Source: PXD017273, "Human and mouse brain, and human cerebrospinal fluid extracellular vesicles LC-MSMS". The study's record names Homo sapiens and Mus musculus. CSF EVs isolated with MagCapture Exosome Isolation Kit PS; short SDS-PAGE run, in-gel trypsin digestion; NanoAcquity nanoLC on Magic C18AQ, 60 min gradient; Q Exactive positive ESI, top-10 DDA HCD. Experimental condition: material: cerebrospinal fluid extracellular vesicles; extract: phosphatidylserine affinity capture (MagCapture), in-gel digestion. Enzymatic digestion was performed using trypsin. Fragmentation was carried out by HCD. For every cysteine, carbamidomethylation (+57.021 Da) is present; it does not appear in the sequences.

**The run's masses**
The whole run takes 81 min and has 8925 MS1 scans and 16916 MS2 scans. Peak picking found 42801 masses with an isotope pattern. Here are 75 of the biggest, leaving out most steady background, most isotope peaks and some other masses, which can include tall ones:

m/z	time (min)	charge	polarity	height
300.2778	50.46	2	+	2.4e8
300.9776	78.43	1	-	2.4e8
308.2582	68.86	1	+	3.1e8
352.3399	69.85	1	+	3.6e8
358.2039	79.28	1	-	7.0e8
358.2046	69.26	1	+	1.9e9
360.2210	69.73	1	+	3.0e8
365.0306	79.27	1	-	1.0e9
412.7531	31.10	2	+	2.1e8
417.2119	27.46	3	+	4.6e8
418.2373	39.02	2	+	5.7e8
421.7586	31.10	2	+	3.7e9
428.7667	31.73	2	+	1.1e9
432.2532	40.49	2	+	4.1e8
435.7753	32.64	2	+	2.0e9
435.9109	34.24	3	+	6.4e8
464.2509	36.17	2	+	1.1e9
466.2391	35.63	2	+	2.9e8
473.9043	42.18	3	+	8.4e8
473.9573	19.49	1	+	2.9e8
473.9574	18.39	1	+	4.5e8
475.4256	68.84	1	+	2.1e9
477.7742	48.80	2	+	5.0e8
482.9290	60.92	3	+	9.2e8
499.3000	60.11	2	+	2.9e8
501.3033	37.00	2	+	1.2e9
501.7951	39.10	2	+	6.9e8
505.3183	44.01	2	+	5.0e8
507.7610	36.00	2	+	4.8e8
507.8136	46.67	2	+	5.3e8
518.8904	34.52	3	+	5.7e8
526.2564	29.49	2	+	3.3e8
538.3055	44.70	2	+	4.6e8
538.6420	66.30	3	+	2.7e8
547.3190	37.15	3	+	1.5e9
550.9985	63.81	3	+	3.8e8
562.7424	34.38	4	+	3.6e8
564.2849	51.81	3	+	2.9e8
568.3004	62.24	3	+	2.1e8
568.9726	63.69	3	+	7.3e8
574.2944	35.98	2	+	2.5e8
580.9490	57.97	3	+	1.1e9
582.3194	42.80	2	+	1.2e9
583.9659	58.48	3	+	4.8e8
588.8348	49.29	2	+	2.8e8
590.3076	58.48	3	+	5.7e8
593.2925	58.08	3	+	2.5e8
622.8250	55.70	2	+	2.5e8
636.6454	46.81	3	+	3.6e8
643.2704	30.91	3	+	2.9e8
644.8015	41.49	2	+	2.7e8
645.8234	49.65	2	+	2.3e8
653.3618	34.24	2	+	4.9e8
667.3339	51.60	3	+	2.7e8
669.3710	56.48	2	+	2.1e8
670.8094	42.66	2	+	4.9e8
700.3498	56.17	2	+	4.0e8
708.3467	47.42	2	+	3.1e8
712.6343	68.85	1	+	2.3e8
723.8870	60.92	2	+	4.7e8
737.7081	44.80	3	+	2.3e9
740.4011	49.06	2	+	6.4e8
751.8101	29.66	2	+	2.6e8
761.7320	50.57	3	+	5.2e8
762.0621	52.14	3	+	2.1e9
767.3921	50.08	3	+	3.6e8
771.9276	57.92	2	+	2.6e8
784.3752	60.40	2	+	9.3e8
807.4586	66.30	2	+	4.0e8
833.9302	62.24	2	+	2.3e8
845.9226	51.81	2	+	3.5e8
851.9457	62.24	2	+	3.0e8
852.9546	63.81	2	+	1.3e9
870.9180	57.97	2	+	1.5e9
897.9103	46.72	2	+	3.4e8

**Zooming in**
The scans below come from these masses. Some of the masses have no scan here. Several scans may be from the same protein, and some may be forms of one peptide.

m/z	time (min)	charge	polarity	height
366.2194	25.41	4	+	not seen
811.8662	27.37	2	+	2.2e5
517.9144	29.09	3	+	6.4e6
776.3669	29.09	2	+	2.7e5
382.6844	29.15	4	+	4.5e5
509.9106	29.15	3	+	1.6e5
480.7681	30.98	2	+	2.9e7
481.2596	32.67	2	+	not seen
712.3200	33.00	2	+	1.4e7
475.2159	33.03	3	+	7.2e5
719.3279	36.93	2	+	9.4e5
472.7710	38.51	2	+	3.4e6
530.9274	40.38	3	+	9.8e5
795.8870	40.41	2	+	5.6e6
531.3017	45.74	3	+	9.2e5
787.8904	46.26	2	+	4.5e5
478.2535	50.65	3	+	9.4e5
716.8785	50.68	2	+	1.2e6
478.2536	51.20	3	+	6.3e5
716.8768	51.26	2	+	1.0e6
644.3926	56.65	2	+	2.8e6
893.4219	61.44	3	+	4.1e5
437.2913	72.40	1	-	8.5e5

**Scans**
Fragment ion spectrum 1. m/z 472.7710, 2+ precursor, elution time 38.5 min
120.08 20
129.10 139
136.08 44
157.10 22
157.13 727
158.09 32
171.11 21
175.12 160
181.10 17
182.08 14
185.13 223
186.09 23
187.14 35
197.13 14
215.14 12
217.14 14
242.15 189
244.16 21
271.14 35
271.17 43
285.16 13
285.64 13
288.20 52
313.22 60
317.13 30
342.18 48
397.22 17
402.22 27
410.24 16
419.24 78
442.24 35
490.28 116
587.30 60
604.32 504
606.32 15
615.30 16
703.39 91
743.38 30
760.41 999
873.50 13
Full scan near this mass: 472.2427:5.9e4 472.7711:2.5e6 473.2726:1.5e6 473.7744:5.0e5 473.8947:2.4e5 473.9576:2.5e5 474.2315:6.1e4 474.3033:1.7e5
Proposed peptide: ALGVNAMLR
Confidence: very strong, 99%
Assigned peaks:
* 175.12 = y1
* 288.20 = y2
* 419.24 = y3
* 490.28 = y4
* 604.32 = y5
* 703.39 = y6
* 760.41 = y7
* 873.50 = y8
* 185.13 = b2
* 242.15 = b3
* 158.09 = y1-NH3
* 271.17 = y2-NH3
* 402.22 = y3-NH3
* 587.30 = y5-NH3
* 743.38 = y7-NH3
* 157.13 = a2
* 129.10 = int(GV-CO)
* 157.10 = int(GV)
* 171.11 = int(LG)
* 186.09 = int(NA)
* 285.16 = int(VNA)
* 317.13 = int(NAM)
* 342.18 = int(GVNA)

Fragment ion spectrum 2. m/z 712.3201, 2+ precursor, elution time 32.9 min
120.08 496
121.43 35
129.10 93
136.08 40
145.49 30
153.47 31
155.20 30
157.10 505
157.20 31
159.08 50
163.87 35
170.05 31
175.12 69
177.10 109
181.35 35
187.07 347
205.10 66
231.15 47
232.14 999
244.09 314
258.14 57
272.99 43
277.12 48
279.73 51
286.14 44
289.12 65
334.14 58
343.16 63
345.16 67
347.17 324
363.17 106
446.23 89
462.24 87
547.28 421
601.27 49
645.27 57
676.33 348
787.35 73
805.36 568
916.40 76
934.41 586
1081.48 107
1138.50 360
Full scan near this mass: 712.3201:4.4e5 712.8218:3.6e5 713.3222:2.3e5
Proposed peptide: VGEGFEEETVDGR
Confidence: very strong, 99%
Assigned peaks:
* 175.12 = y1
* 232.14 = y2
* 347.17 = y3
* 446.23 = y4
* 547.28 = y5
* 676.33 = y6
* 805.36 = y7
* 934.41 = y8
* 1081.48 = y9
* 1138.50 = y10
* 157.10 = b2
* 286.14 = b3
* 343.16 = b4
* 787.35 = y7-H2O
* 916.40 = y8-H2O
* 601.27 = b6-H2O
* 129.10 = a2
* 258.14 = a3
* 159.08 = int(GE-CO)
* 177.10 = int(GF-CO)
* 187.07 = int(GE)
* 205.10 = int(GF)
* 244.09 = int(GEG)
* 277.12 = int(FE)
* 334.14 = int(EGF)
* 120.08 = Imm-F

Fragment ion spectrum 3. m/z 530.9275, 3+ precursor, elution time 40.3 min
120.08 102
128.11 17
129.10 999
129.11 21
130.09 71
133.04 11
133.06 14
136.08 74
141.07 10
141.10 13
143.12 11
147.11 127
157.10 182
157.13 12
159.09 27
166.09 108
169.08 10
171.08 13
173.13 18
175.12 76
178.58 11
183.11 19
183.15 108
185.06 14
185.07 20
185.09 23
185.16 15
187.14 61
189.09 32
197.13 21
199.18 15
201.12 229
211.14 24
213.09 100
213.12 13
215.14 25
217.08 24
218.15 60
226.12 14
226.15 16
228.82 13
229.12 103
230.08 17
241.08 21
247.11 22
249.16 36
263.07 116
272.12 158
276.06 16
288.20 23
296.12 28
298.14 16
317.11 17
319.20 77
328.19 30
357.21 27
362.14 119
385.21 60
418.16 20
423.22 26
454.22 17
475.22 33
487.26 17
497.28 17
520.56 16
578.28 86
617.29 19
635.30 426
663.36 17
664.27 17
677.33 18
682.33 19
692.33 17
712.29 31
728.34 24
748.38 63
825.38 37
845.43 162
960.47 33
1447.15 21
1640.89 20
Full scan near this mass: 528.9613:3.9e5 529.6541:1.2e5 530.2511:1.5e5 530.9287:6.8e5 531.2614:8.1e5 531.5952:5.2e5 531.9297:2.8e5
Proposed peptide: GVDIVM[Oxidation]DPLGGSDTAK
Confidence: very strong, 99%
Assigned peaks:
* 147.11 = y1
* 218.15 = y2
* 319.20 = y3
* 578.28 = y6
* 635.30 = y7
* 748.38 = y8
* 845.43 = y9
* 423.22 = y9^2
* 960.47 = y10
* 157.10 = b2
* 272.12 = b3
* 385.21 = b4
* 130.09 = y1-NH3
* 201.12 = y2-NH3
* 617.29 = y7-H2O
* 825.38 = b8-H2O
* 129.10 = a2
* 357.21 = a4
* 183.15 = int(PL-CO)
* 185.09 = int(DP-CO)
* 189.09 = int(DT-CO)
* 211.14 = int(PL)
* 213.09 = int(DP)
* 217.08 = int(DT)
* 229.12 = int(DI)
* 247.11 = int(VM[Oxidation])
* 263.07 = int(M[Oxidation]D)
* 317.11 = int(GGSD)
* 328.19 = int(VDI)
* 362.14 = int(VM[Oxidation]D)
* 475.22 = int(DIVM[Oxidation])

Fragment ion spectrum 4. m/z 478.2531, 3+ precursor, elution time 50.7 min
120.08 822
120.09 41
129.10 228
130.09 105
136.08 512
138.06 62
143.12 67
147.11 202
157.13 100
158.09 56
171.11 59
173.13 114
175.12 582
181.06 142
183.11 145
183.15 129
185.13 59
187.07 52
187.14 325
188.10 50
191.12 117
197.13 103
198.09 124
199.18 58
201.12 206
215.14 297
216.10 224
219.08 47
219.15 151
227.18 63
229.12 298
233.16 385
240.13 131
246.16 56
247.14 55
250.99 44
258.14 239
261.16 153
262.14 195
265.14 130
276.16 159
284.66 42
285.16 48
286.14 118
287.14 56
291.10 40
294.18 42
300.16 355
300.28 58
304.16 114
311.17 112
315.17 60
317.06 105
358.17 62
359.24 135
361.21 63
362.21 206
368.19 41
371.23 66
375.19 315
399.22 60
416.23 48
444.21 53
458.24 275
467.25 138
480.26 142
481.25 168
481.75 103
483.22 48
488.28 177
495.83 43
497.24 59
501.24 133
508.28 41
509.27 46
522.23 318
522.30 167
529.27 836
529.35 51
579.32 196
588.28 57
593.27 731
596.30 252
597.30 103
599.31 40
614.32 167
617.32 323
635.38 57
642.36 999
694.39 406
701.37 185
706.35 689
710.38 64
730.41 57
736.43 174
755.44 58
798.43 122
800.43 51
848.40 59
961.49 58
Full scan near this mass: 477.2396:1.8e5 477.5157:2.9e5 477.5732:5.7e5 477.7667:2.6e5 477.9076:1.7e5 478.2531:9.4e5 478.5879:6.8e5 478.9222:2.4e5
Proposed peptide: LDAVNTLLAM[Oxidation]AER
Confidence: very strong, 99%
Assigned peaks:
* 175.12 = y1
* 304.16 = y2
* 188.10 = y3^2
* 593.27 = y5
* 706.35 = y6
* 229.12 = b2
* 300.16 = b3
* 399.22 = b4
* 614.32 = b6
* 158.09 = y1-NH3
* 287.14 = y2-NH3
* 358.17 = y3-NH3
* 458.24 = y4-CH4SO
* 529.27 = y5-CH4SO
* 642.36 = y6-CH4SO
* 755.44 = y7-CH4SO
* 596.30 = b6-H2O
* 201.12 = a2
* 371.23 = a4
* 286.14 = int(DAV)
* 315.17 = int(VNT)

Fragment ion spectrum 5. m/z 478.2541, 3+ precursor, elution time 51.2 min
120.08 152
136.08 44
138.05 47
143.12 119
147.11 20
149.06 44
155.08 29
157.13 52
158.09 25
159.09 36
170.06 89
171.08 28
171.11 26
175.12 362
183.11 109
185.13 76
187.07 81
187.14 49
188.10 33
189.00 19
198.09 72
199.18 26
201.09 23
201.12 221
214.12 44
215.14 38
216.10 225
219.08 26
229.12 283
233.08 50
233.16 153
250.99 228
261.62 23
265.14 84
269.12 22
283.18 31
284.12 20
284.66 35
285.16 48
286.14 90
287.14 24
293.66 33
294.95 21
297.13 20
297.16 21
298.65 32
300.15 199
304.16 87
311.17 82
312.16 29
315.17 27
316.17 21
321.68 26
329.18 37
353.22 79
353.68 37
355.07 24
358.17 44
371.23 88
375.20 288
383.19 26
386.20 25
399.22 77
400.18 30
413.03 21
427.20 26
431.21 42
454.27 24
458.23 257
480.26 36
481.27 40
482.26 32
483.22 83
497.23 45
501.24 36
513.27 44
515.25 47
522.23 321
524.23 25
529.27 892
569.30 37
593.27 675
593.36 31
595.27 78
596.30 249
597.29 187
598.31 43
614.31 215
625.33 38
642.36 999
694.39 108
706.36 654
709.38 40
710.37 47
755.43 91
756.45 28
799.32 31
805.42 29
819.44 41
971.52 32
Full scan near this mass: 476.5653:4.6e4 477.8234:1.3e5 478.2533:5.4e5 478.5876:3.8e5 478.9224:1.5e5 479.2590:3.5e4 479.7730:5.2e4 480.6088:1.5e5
The same precursor as scan 4. Recurring here: scan 4's b3, b4, b6, y1, y2, y3^2, y5 and y6.
Proposed peptide: LDAVNTLLAM[Oxidation]AER
Confidence: very strong, 99%
Assigned peaks:
* 175.12 = y1
* 304.16 = y2
* 375.20 = y3
* 188.10 = y3^2
* 522.23 = y4
* 261.62 = y4^2
* 593.27 = y5
* 706.36 = y6
* 353.68 = y6^2
* 819.44 = y7
* 229.12 = b2
* 300.15 = b3
* 399.22 = b4
* 513.27 = b5
* 614.31 = b6
* 158.09 = y1-NH3
* 287.14 = y2-NH3
* 358.17 = y3-NH3
* 458.23 = y4-CH4SO
* 529.27 = y5-CH4SO
* 642.36 = y6-CH4SO
* 321.68 = y6-CH4SO^2
* 596.30 = b6-H2O
* 597.29 = b6-NH3
* 709.38 = b7-H2O
* 710.37 = b7-NH3
* 201.12 = a2
* 371.23 = a4
* 143.12 = int(AV-CO)
* 157.13 = int(LA-CO)
* 171.11 = int(AV)
* 185.13 = int(LA)
* 187.07 = int(DA)
* 187.14 = int(TL-CO)
* 198.09 = int(NT-H2O)
* 201.09 = int(AE)
* 214.12 = int(VN)
* 215.14 = int(TL)
* 216.10 = int(NT)
* 219.08 = int(AM[Oxidation])
* 285.16 = int(AVN)
* 286.14 = int(DAV)
* 297.16 = int(VNT-H2O)
* 311.17 = int(NTL-H2O)
* 315.17 = int(VNT)
* 329.18 = int(NTL)
* 386.20 = int(AVNT)
* 400.18 = int(DAVN)

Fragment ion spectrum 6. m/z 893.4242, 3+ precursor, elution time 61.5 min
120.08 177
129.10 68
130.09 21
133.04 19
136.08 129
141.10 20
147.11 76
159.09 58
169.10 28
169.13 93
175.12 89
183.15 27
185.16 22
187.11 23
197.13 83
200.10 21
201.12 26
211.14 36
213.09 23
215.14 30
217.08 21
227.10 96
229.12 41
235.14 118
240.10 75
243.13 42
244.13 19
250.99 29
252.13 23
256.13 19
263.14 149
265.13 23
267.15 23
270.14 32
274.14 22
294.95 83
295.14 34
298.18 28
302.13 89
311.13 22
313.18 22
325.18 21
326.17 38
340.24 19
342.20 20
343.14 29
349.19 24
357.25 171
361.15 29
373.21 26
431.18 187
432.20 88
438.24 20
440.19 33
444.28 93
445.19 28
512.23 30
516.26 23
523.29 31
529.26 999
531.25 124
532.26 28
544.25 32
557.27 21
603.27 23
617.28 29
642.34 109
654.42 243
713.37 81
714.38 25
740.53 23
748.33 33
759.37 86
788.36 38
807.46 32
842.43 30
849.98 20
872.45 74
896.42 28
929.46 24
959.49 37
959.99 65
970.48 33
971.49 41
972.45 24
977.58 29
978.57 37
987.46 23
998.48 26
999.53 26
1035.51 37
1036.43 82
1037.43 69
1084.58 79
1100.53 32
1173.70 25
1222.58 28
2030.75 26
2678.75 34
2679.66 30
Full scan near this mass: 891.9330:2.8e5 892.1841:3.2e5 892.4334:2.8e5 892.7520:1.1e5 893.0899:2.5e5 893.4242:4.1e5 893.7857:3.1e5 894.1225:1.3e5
Proposed peptide: FFLCSM[Oxidation]YAPVCTVLEQAIPPCR picked at isotope +3
Confidence: weak, 45%
Alternative assignments: FFLCSM[Oxidation]YAPVCTVLEQALPPCR picked at isotope +3 (weak, 45%)
Assigned peaks for the leading candidate:
* 175.12 = y1
* 432.20 = y3
* 529.26 = y4
* 265.13 = y4^2
* 642.34 = y5
* 713.37 = y6
* 970.48 = y8
* 295.14 = b2
* 1036.43 = b8
* 512.23 = y4-NH3
* 267.15 = a2
* 313.18 = int(QAI)
* 342.20 = int(VLE)
* 343.14 = int(LCS-H2O)
* 361.15 = int(LCS)
* 557.27 = int(PVCTV)
* 120.08 = Imm-F
* 133.04 = Imm-C(cam)
* 136.08 = Imm-Y
* 971.49 = y8 iso1

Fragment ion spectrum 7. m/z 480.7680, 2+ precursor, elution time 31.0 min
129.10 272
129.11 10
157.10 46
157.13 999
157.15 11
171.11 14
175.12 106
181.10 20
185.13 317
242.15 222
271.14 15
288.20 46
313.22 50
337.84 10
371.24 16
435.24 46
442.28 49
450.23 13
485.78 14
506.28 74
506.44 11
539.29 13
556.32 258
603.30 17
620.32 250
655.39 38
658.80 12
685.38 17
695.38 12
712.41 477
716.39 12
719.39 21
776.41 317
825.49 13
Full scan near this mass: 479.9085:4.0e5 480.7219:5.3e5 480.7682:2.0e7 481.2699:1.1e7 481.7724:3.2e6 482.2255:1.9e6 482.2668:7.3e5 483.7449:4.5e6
Relative to scan 1, this peptide measures about 15.99 Da heavier. The peaks in common include scan 1's b2, b3, y1 and y2. Moved by the same mass: that scan's y3 to 435.24, y4 to 506.28, y5 to 620.32, y6 to 719.39, y7 to 776.41.
Proposed peptide: ALGVNAM[Oxidation]LR
Confidence: very strong, 99%
Assigned peaks:
* 175.12 = y1
* 288.20 = y2
* 435.24 = y3
* 506.28 = y4
* 620.32 = y5
* 719.39 = y6
* 776.41 = y7
* 185.13 = b2
* 242.15 = b3
* 371.24 = y3-CH4SO
* 442.28 = y4-CH4SO
* 556.32 = y5-CH4SO
* 603.30 = y5-NH3
* 655.39 = y6-CH4SO
* 712.41 = y7-CH4SO
* 825.49 = y8-CH4SO
* 157.13 = a2
* 129.10 = int(GV-CO)
* 157.10 = int(GV)
* 171.11 = int(LG)
* 271.14 = int(GVN)
* 129.11 = Imm-R

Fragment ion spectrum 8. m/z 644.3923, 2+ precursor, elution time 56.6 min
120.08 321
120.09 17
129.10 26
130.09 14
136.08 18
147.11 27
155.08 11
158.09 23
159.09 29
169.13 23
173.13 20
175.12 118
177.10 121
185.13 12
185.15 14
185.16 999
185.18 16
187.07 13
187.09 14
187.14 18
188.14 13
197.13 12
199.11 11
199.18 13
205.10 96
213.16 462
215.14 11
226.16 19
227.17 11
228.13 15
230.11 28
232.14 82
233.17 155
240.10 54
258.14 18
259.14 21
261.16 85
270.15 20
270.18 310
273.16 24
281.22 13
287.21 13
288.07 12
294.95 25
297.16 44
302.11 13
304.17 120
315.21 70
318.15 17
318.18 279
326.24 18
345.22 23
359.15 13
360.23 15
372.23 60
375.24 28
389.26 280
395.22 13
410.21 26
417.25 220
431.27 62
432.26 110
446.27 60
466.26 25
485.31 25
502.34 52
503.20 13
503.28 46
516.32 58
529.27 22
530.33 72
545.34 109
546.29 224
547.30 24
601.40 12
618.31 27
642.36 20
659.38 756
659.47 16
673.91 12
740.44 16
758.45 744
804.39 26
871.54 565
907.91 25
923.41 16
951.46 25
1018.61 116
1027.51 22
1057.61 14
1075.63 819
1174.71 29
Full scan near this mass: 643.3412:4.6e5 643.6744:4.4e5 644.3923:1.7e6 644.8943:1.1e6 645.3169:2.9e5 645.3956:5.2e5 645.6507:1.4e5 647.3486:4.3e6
Proposed peptide: LVGFLVINSLGR
Confidence: very strong, 99%
Assigned peaks:
* 175.12 = y1
* 232.14 = y2
* 345.22 = y3
* 432.26 = y4
* 659.38 = y6
* 758.45 = y7
* 871.54 = y8
* 1018.61 = y9
* 1075.63 = y10
* 213.16 = b2
* 270.18 = b3
* 417.25 = b4
* 530.33 = b5
* 158.09 = y1-NH3
* 529.27 = y5-NH3
* 642.36 = y6-NH3
* 740.44 = y7-H2O
* 1057.61 = y10-H2O
* 185.16 = a2
* 389.26 = a4
* 502.34 = a5
* 177.10 = int(GF-CO)
* 205.10 = int(GF)
* 228.13 = int(IN)
* 233.17 = int(FL-CO)
* 258.14 = int(SLG)
* 261.16 = int(FL)
* 304.17 = int(VGF)
* 318.18 = int(GFL)
* 326.24 = int(LVI)
* 360.23 = int(FLV)
* 120.08 = Imm-F
Likely also present: EQLGPVTQEFWDNLEK (3+, m/z 644.98): y1 147.11, y4 503.28, y5 618.31, y6 804.39, y7 951.46

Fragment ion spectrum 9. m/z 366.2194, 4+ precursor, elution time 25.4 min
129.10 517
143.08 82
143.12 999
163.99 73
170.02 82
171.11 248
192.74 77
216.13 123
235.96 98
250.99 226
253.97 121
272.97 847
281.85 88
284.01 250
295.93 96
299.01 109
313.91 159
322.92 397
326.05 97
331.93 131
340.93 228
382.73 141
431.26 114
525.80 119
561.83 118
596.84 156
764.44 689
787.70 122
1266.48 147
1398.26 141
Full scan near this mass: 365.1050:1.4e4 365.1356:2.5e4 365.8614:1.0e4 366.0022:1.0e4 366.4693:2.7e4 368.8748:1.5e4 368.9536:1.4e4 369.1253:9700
Proposed peptide: VAVAAASKPHVE[Methyl]IR
Confidence: weak, 40%
Alternative assignments: another sequence or form (weak, 60%)
Assigned peaks:
* 431.26 = y3
* 216.13 = y3^2
* 764.44 = y6
* 382.73 = y6^2
* 525.80 = y9^2
* 596.84 = y11^2
* 171.11 = b2
* 143.12 = a2

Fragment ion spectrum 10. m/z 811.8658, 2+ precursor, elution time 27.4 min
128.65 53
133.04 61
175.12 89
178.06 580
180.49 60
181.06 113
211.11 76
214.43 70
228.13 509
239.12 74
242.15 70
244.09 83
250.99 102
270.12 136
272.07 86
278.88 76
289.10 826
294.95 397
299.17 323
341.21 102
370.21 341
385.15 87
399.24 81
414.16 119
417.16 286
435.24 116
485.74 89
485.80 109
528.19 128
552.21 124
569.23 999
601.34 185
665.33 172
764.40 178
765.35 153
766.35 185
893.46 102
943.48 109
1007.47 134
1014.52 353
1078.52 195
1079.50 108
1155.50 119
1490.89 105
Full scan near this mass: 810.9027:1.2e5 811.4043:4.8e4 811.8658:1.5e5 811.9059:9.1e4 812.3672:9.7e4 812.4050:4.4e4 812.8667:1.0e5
Proposed peptide: CQQQANEVTEIM[Oxidation]R
Confidence: very strong, 99%
Assigned peaks:
* 175.12 = y1
* 435.24 = y3
* 665.33 = y5
* 764.40 = y6
* 1078.52 = y9
* 289.10 = b2
* 417.16 = b3
* 943.48 = y8-CH4SO
* 1014.52 = y9-CH4SO
* 272.07 = b2-NH3
* 528.19 = b4-NH3
* 133.04 = a1
Likely also present: VQAAVGTSAAPVPSDNH (2+, m/z 810.90): b2 228.13, y2 270.12, b3 299.17, b4 370.21, y3 385.15, y5 569.23, y7 765.35

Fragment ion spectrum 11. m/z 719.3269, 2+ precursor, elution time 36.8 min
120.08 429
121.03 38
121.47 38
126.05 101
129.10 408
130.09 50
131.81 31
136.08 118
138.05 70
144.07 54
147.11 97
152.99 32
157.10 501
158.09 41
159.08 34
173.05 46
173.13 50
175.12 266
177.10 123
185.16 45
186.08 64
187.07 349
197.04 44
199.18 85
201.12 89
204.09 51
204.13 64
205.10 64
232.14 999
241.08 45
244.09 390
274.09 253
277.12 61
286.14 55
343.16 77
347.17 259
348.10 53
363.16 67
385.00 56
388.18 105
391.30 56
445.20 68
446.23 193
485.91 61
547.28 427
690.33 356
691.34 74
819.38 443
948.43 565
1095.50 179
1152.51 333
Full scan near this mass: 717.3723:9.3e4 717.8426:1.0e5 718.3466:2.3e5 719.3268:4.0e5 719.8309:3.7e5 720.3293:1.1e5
Compared with scan 2, the neutral mass is about 14.01 Da heavier. Recurring here: that scan's b2, b3, b4, y1, y2, y3, y4 and y5. Moved by the same mass: scan 2's y7 to 819.38, y8 to 948.43, y9 to 1095.50, y10 to 1152.51.
Proposed peptide: VGEGFEEE[Methyl]TVDGR
Confidence: strong, 90%
Assigned peaks:
* 175.12 = y1
* 232.14 = y2
* 347.17 = y3
* 446.23 = y4
* 547.28 = y5
* 819.38 = y7
* 948.43 = y8
* 1095.50 = y9
* 1152.51 = y10
* 157.10 = b2
* 286.14 = b3
* 343.16 = b4
* 158.09 = y1-NH3
* 129.10 = a2
* 159.08 = int(GE-CO)
* 173.05 = int(DG)
* 173.13 = int(TV-CO)
* 177.10 = int(GF-CO)
* 187.07 = int(GE)
* 201.12 = int(TV)
* 205.10 = int(GF)
* 244.09 = int(GEG)
* 277.12 = int(FE)
* 120.08 = Imm-F

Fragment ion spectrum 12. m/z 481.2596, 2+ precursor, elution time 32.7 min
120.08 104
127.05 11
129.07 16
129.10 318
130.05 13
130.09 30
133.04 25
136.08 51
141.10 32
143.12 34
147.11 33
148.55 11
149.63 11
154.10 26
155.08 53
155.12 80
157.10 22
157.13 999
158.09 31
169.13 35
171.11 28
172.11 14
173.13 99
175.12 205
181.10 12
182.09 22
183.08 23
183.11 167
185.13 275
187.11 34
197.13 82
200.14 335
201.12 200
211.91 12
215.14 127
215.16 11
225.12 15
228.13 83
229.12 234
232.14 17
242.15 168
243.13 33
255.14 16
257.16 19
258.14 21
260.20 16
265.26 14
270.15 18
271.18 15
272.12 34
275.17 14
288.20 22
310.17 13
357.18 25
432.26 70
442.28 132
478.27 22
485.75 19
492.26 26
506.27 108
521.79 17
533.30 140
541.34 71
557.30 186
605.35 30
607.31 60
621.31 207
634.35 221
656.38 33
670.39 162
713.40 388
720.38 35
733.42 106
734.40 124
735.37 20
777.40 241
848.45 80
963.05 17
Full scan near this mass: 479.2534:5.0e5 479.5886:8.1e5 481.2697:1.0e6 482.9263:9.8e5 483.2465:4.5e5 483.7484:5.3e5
Compared with scan 7, this peptide measures about 0.98 Da heavier. Recurring here: that scan's b2, b3, y1, y2 and y4. Shifted by that mass: that scan's y5 to 621.31, y7 to 777.40.
Proposed peptide: ALGVN[Deamidated]AM[Oxidation]LR
Confidence: very strong, 99%
Assigned peaks:
* 175.12 = y1
* 288.20 = y2
* 506.27 = y4
* 621.31 = y5
* 777.40 = y7
* 185.13 = b2
* 242.15 = b3
* 158.09 = y1-NH3
* 271.18 = y2-NH3
* 442.28 = y4-CH4SO
* 557.30 = y5-CH4SO
* 713.40 = y7-CH4SO
* 157.13 = a2
* 272.12 = int(GVN[Deamidated])

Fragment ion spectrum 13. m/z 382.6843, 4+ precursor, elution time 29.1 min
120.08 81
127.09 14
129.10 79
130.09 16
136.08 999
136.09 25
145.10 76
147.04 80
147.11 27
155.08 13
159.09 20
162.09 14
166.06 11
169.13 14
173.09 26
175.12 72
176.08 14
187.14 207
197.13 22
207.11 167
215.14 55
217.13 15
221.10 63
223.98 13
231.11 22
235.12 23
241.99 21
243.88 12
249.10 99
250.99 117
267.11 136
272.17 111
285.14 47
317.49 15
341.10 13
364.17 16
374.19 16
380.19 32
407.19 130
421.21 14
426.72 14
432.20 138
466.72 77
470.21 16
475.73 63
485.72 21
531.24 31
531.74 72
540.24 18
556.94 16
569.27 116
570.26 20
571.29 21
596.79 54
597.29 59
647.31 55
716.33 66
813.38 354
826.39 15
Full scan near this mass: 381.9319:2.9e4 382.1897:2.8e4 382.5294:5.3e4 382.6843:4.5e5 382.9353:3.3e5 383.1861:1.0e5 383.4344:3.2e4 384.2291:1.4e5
Proposed peptide: YATLEHPFHCPR
Confidence: very strong, 99%
Assigned peaks:
* 175.12 = y1
* 272.17 = y2
* 432.20 = y3
* 285.14 = y4^2
* 716.33 = y5
* 813.38 = y6
* 407.19 = y6^2
* 475.73 = y7^2
* 317.49 = y7^3
* 540.24 = y8^2
* 596.79 = y9^2
* 647.31 = y10^2
* 531.24 = y8-H2O^2
* 207.11 = a2
* 145.10 = int(AT-CO)
* 155.08 = int(AT-H2O)
* 173.09 = int(AT)
* 187.14 = int(TL-CO)
* 197.13 = int(TL-H2O)
* 215.14 = int(TL)
* 235.12 = int(HP)
* 249.10 = int(EH-H2O)
* 267.11 = int(EH)
* 120.08 = Imm-F
* 136.08 = Imm-Y
* 597.29 = y9^2 iso1

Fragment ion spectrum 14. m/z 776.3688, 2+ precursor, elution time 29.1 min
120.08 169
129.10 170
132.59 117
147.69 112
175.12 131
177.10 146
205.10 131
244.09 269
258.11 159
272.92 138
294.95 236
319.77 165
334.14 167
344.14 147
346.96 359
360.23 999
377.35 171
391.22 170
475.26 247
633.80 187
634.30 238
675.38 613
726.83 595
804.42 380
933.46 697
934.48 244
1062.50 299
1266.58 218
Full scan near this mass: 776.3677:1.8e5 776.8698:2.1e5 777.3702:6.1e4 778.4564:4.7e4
Compared with scan 2, the neutral mass is about 128.10 Da heavier. Moved by the same mass: scan 2's y2 to 360.23 (y3 here), y3 to 475.26 (y4 here), y5 to 675.38 (y6 here), y6 to 804.42 (y7 here), y7 to 933.46 (y8 here).
Proposed peptide: VGEGFEEETVDGRK
Confidence: very strong, 99%
Assigned peaks:
* 360.23 = y3
* 475.26 = y4
* 675.38 = y6
* 804.42 = y7
* 933.46 = y8
* 1062.50 = y9
* 1266.58 = y11
* 633.80 = y11^2
* 726.83 = y13^2
* 129.10 = a2
* 177.10 = int(GF-CO)
* 205.10 = int(GF)
* 244.09 = int(GEG)
* 334.14 = int(EGF)
* 120.08 = Imm-F
* 634.30 = y11^2 iso1

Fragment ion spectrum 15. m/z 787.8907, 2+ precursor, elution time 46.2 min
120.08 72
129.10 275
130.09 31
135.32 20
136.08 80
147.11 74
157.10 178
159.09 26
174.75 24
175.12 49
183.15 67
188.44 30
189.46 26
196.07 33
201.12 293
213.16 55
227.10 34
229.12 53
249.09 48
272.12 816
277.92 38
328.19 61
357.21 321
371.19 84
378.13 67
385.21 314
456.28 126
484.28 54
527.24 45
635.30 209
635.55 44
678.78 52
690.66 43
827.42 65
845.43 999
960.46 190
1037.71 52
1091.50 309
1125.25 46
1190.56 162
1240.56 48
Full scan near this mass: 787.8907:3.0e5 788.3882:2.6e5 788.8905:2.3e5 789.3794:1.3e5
Relative to scan 3, this peptide measures about 15.99 Da lighter. The peaks in common include scan 3's b2, b3, b4, y1, y7, y9 and y10.
Proposed peptide: GVDIVMDPLGGSDTAK
Confidence: very strong, 99%
Assigned peaks:
* 147.11 = y1
* 635.30 = y7
* 845.43 = y9
* 960.46 = y10
* 1091.50 = y11
* 1190.56 = y12
* 157.10 = b2
* 272.12 = b3
* 385.21 = b4
* 484.28 = b5
* 130.09 = y1-NH3
* 201.12 = y2-NH3
* 827.42 = y9-H2O
* 129.10 = a2
* 357.21 = a4
* 456.28 = a5
* 213.16 = int(IV)
* 229.12 = int(DI)
* 328.19 = int(VDI)
* 527.24 = int(PLGGSD)

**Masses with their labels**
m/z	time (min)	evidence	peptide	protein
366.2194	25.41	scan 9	VAVAAASKPHVE[Methyl]IR (only a guess)	CRABP1, if the peptide is right
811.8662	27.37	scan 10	CQQQANEVTEIM[Oxidation]R	VAMP5
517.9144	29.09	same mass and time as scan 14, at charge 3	VGEGFEEETVDGRK	CRABP1
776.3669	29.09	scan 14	VGEGFEEETVDGRK	CRABP1
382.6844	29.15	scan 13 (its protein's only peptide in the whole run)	YATLEHPFHCPR	FZD2 (rests on one peptide)
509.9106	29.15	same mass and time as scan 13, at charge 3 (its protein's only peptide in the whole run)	YATLEHPFHCPR	FZD2 (rests on one peptide)
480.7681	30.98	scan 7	ALGVNAM[Oxidation]LR	CRABP1
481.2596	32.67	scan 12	ALGVN[Deamidated]AM[Oxidation]LR	CRABP1
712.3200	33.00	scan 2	VGEGFEEETVDGR	CRABP1
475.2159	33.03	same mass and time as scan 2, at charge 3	VGEGFEEETVDGR	CRABP1
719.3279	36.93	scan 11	VGEGFEEE[Methyl]TVDGR	CRABP1
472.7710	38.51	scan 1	ALGVNAMLR	CRABP1
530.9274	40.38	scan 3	GVDIVM[Oxidation]DPLGGSDTAK	VAT1
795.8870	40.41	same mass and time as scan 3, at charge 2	GVDIVM[Oxidation]DPLGGSDTAK	VAT1
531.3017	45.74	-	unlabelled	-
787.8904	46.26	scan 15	GVDIVMDPLGGSDTAK	VAT1
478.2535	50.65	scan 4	LDAVNTLLAM[Oxidation]AER	MYOF
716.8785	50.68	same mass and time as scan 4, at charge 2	LDAVNTLLAM[Oxidation]AER	MYOF
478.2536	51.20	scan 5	LDAVNTLLAM[Oxidation]AER	MYOF
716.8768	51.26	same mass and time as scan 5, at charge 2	LDAVNTLLAM[Oxidation]AER	MYOF
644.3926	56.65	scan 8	LVGFLVINSLGR	SLC22A6
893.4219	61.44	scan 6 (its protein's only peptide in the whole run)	FFLCSM[Oxidation]YAPVCTVLEQAIPPCR picked at isotope +3 (I or L uncertain)	FZD2 (or a close relative) (rests on one peptide)
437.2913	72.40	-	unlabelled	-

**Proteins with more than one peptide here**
- Scans 1, 2, 7, 11, 12 and 14: 3 peptides of Cellular retinoic acid-binding protein 1 (CRABP1, P29762). These scans cover residues 22-30 and 68-81 of its 137 residues. Scan 9 may belong here too.
- Scans 6 and 13: 2 peptides of Frizzled-2 (FZD2, Q14332). These scans cover residues 90-111 and 192-203 of its 565 residues. 1 of the peptides could also come from a close relative.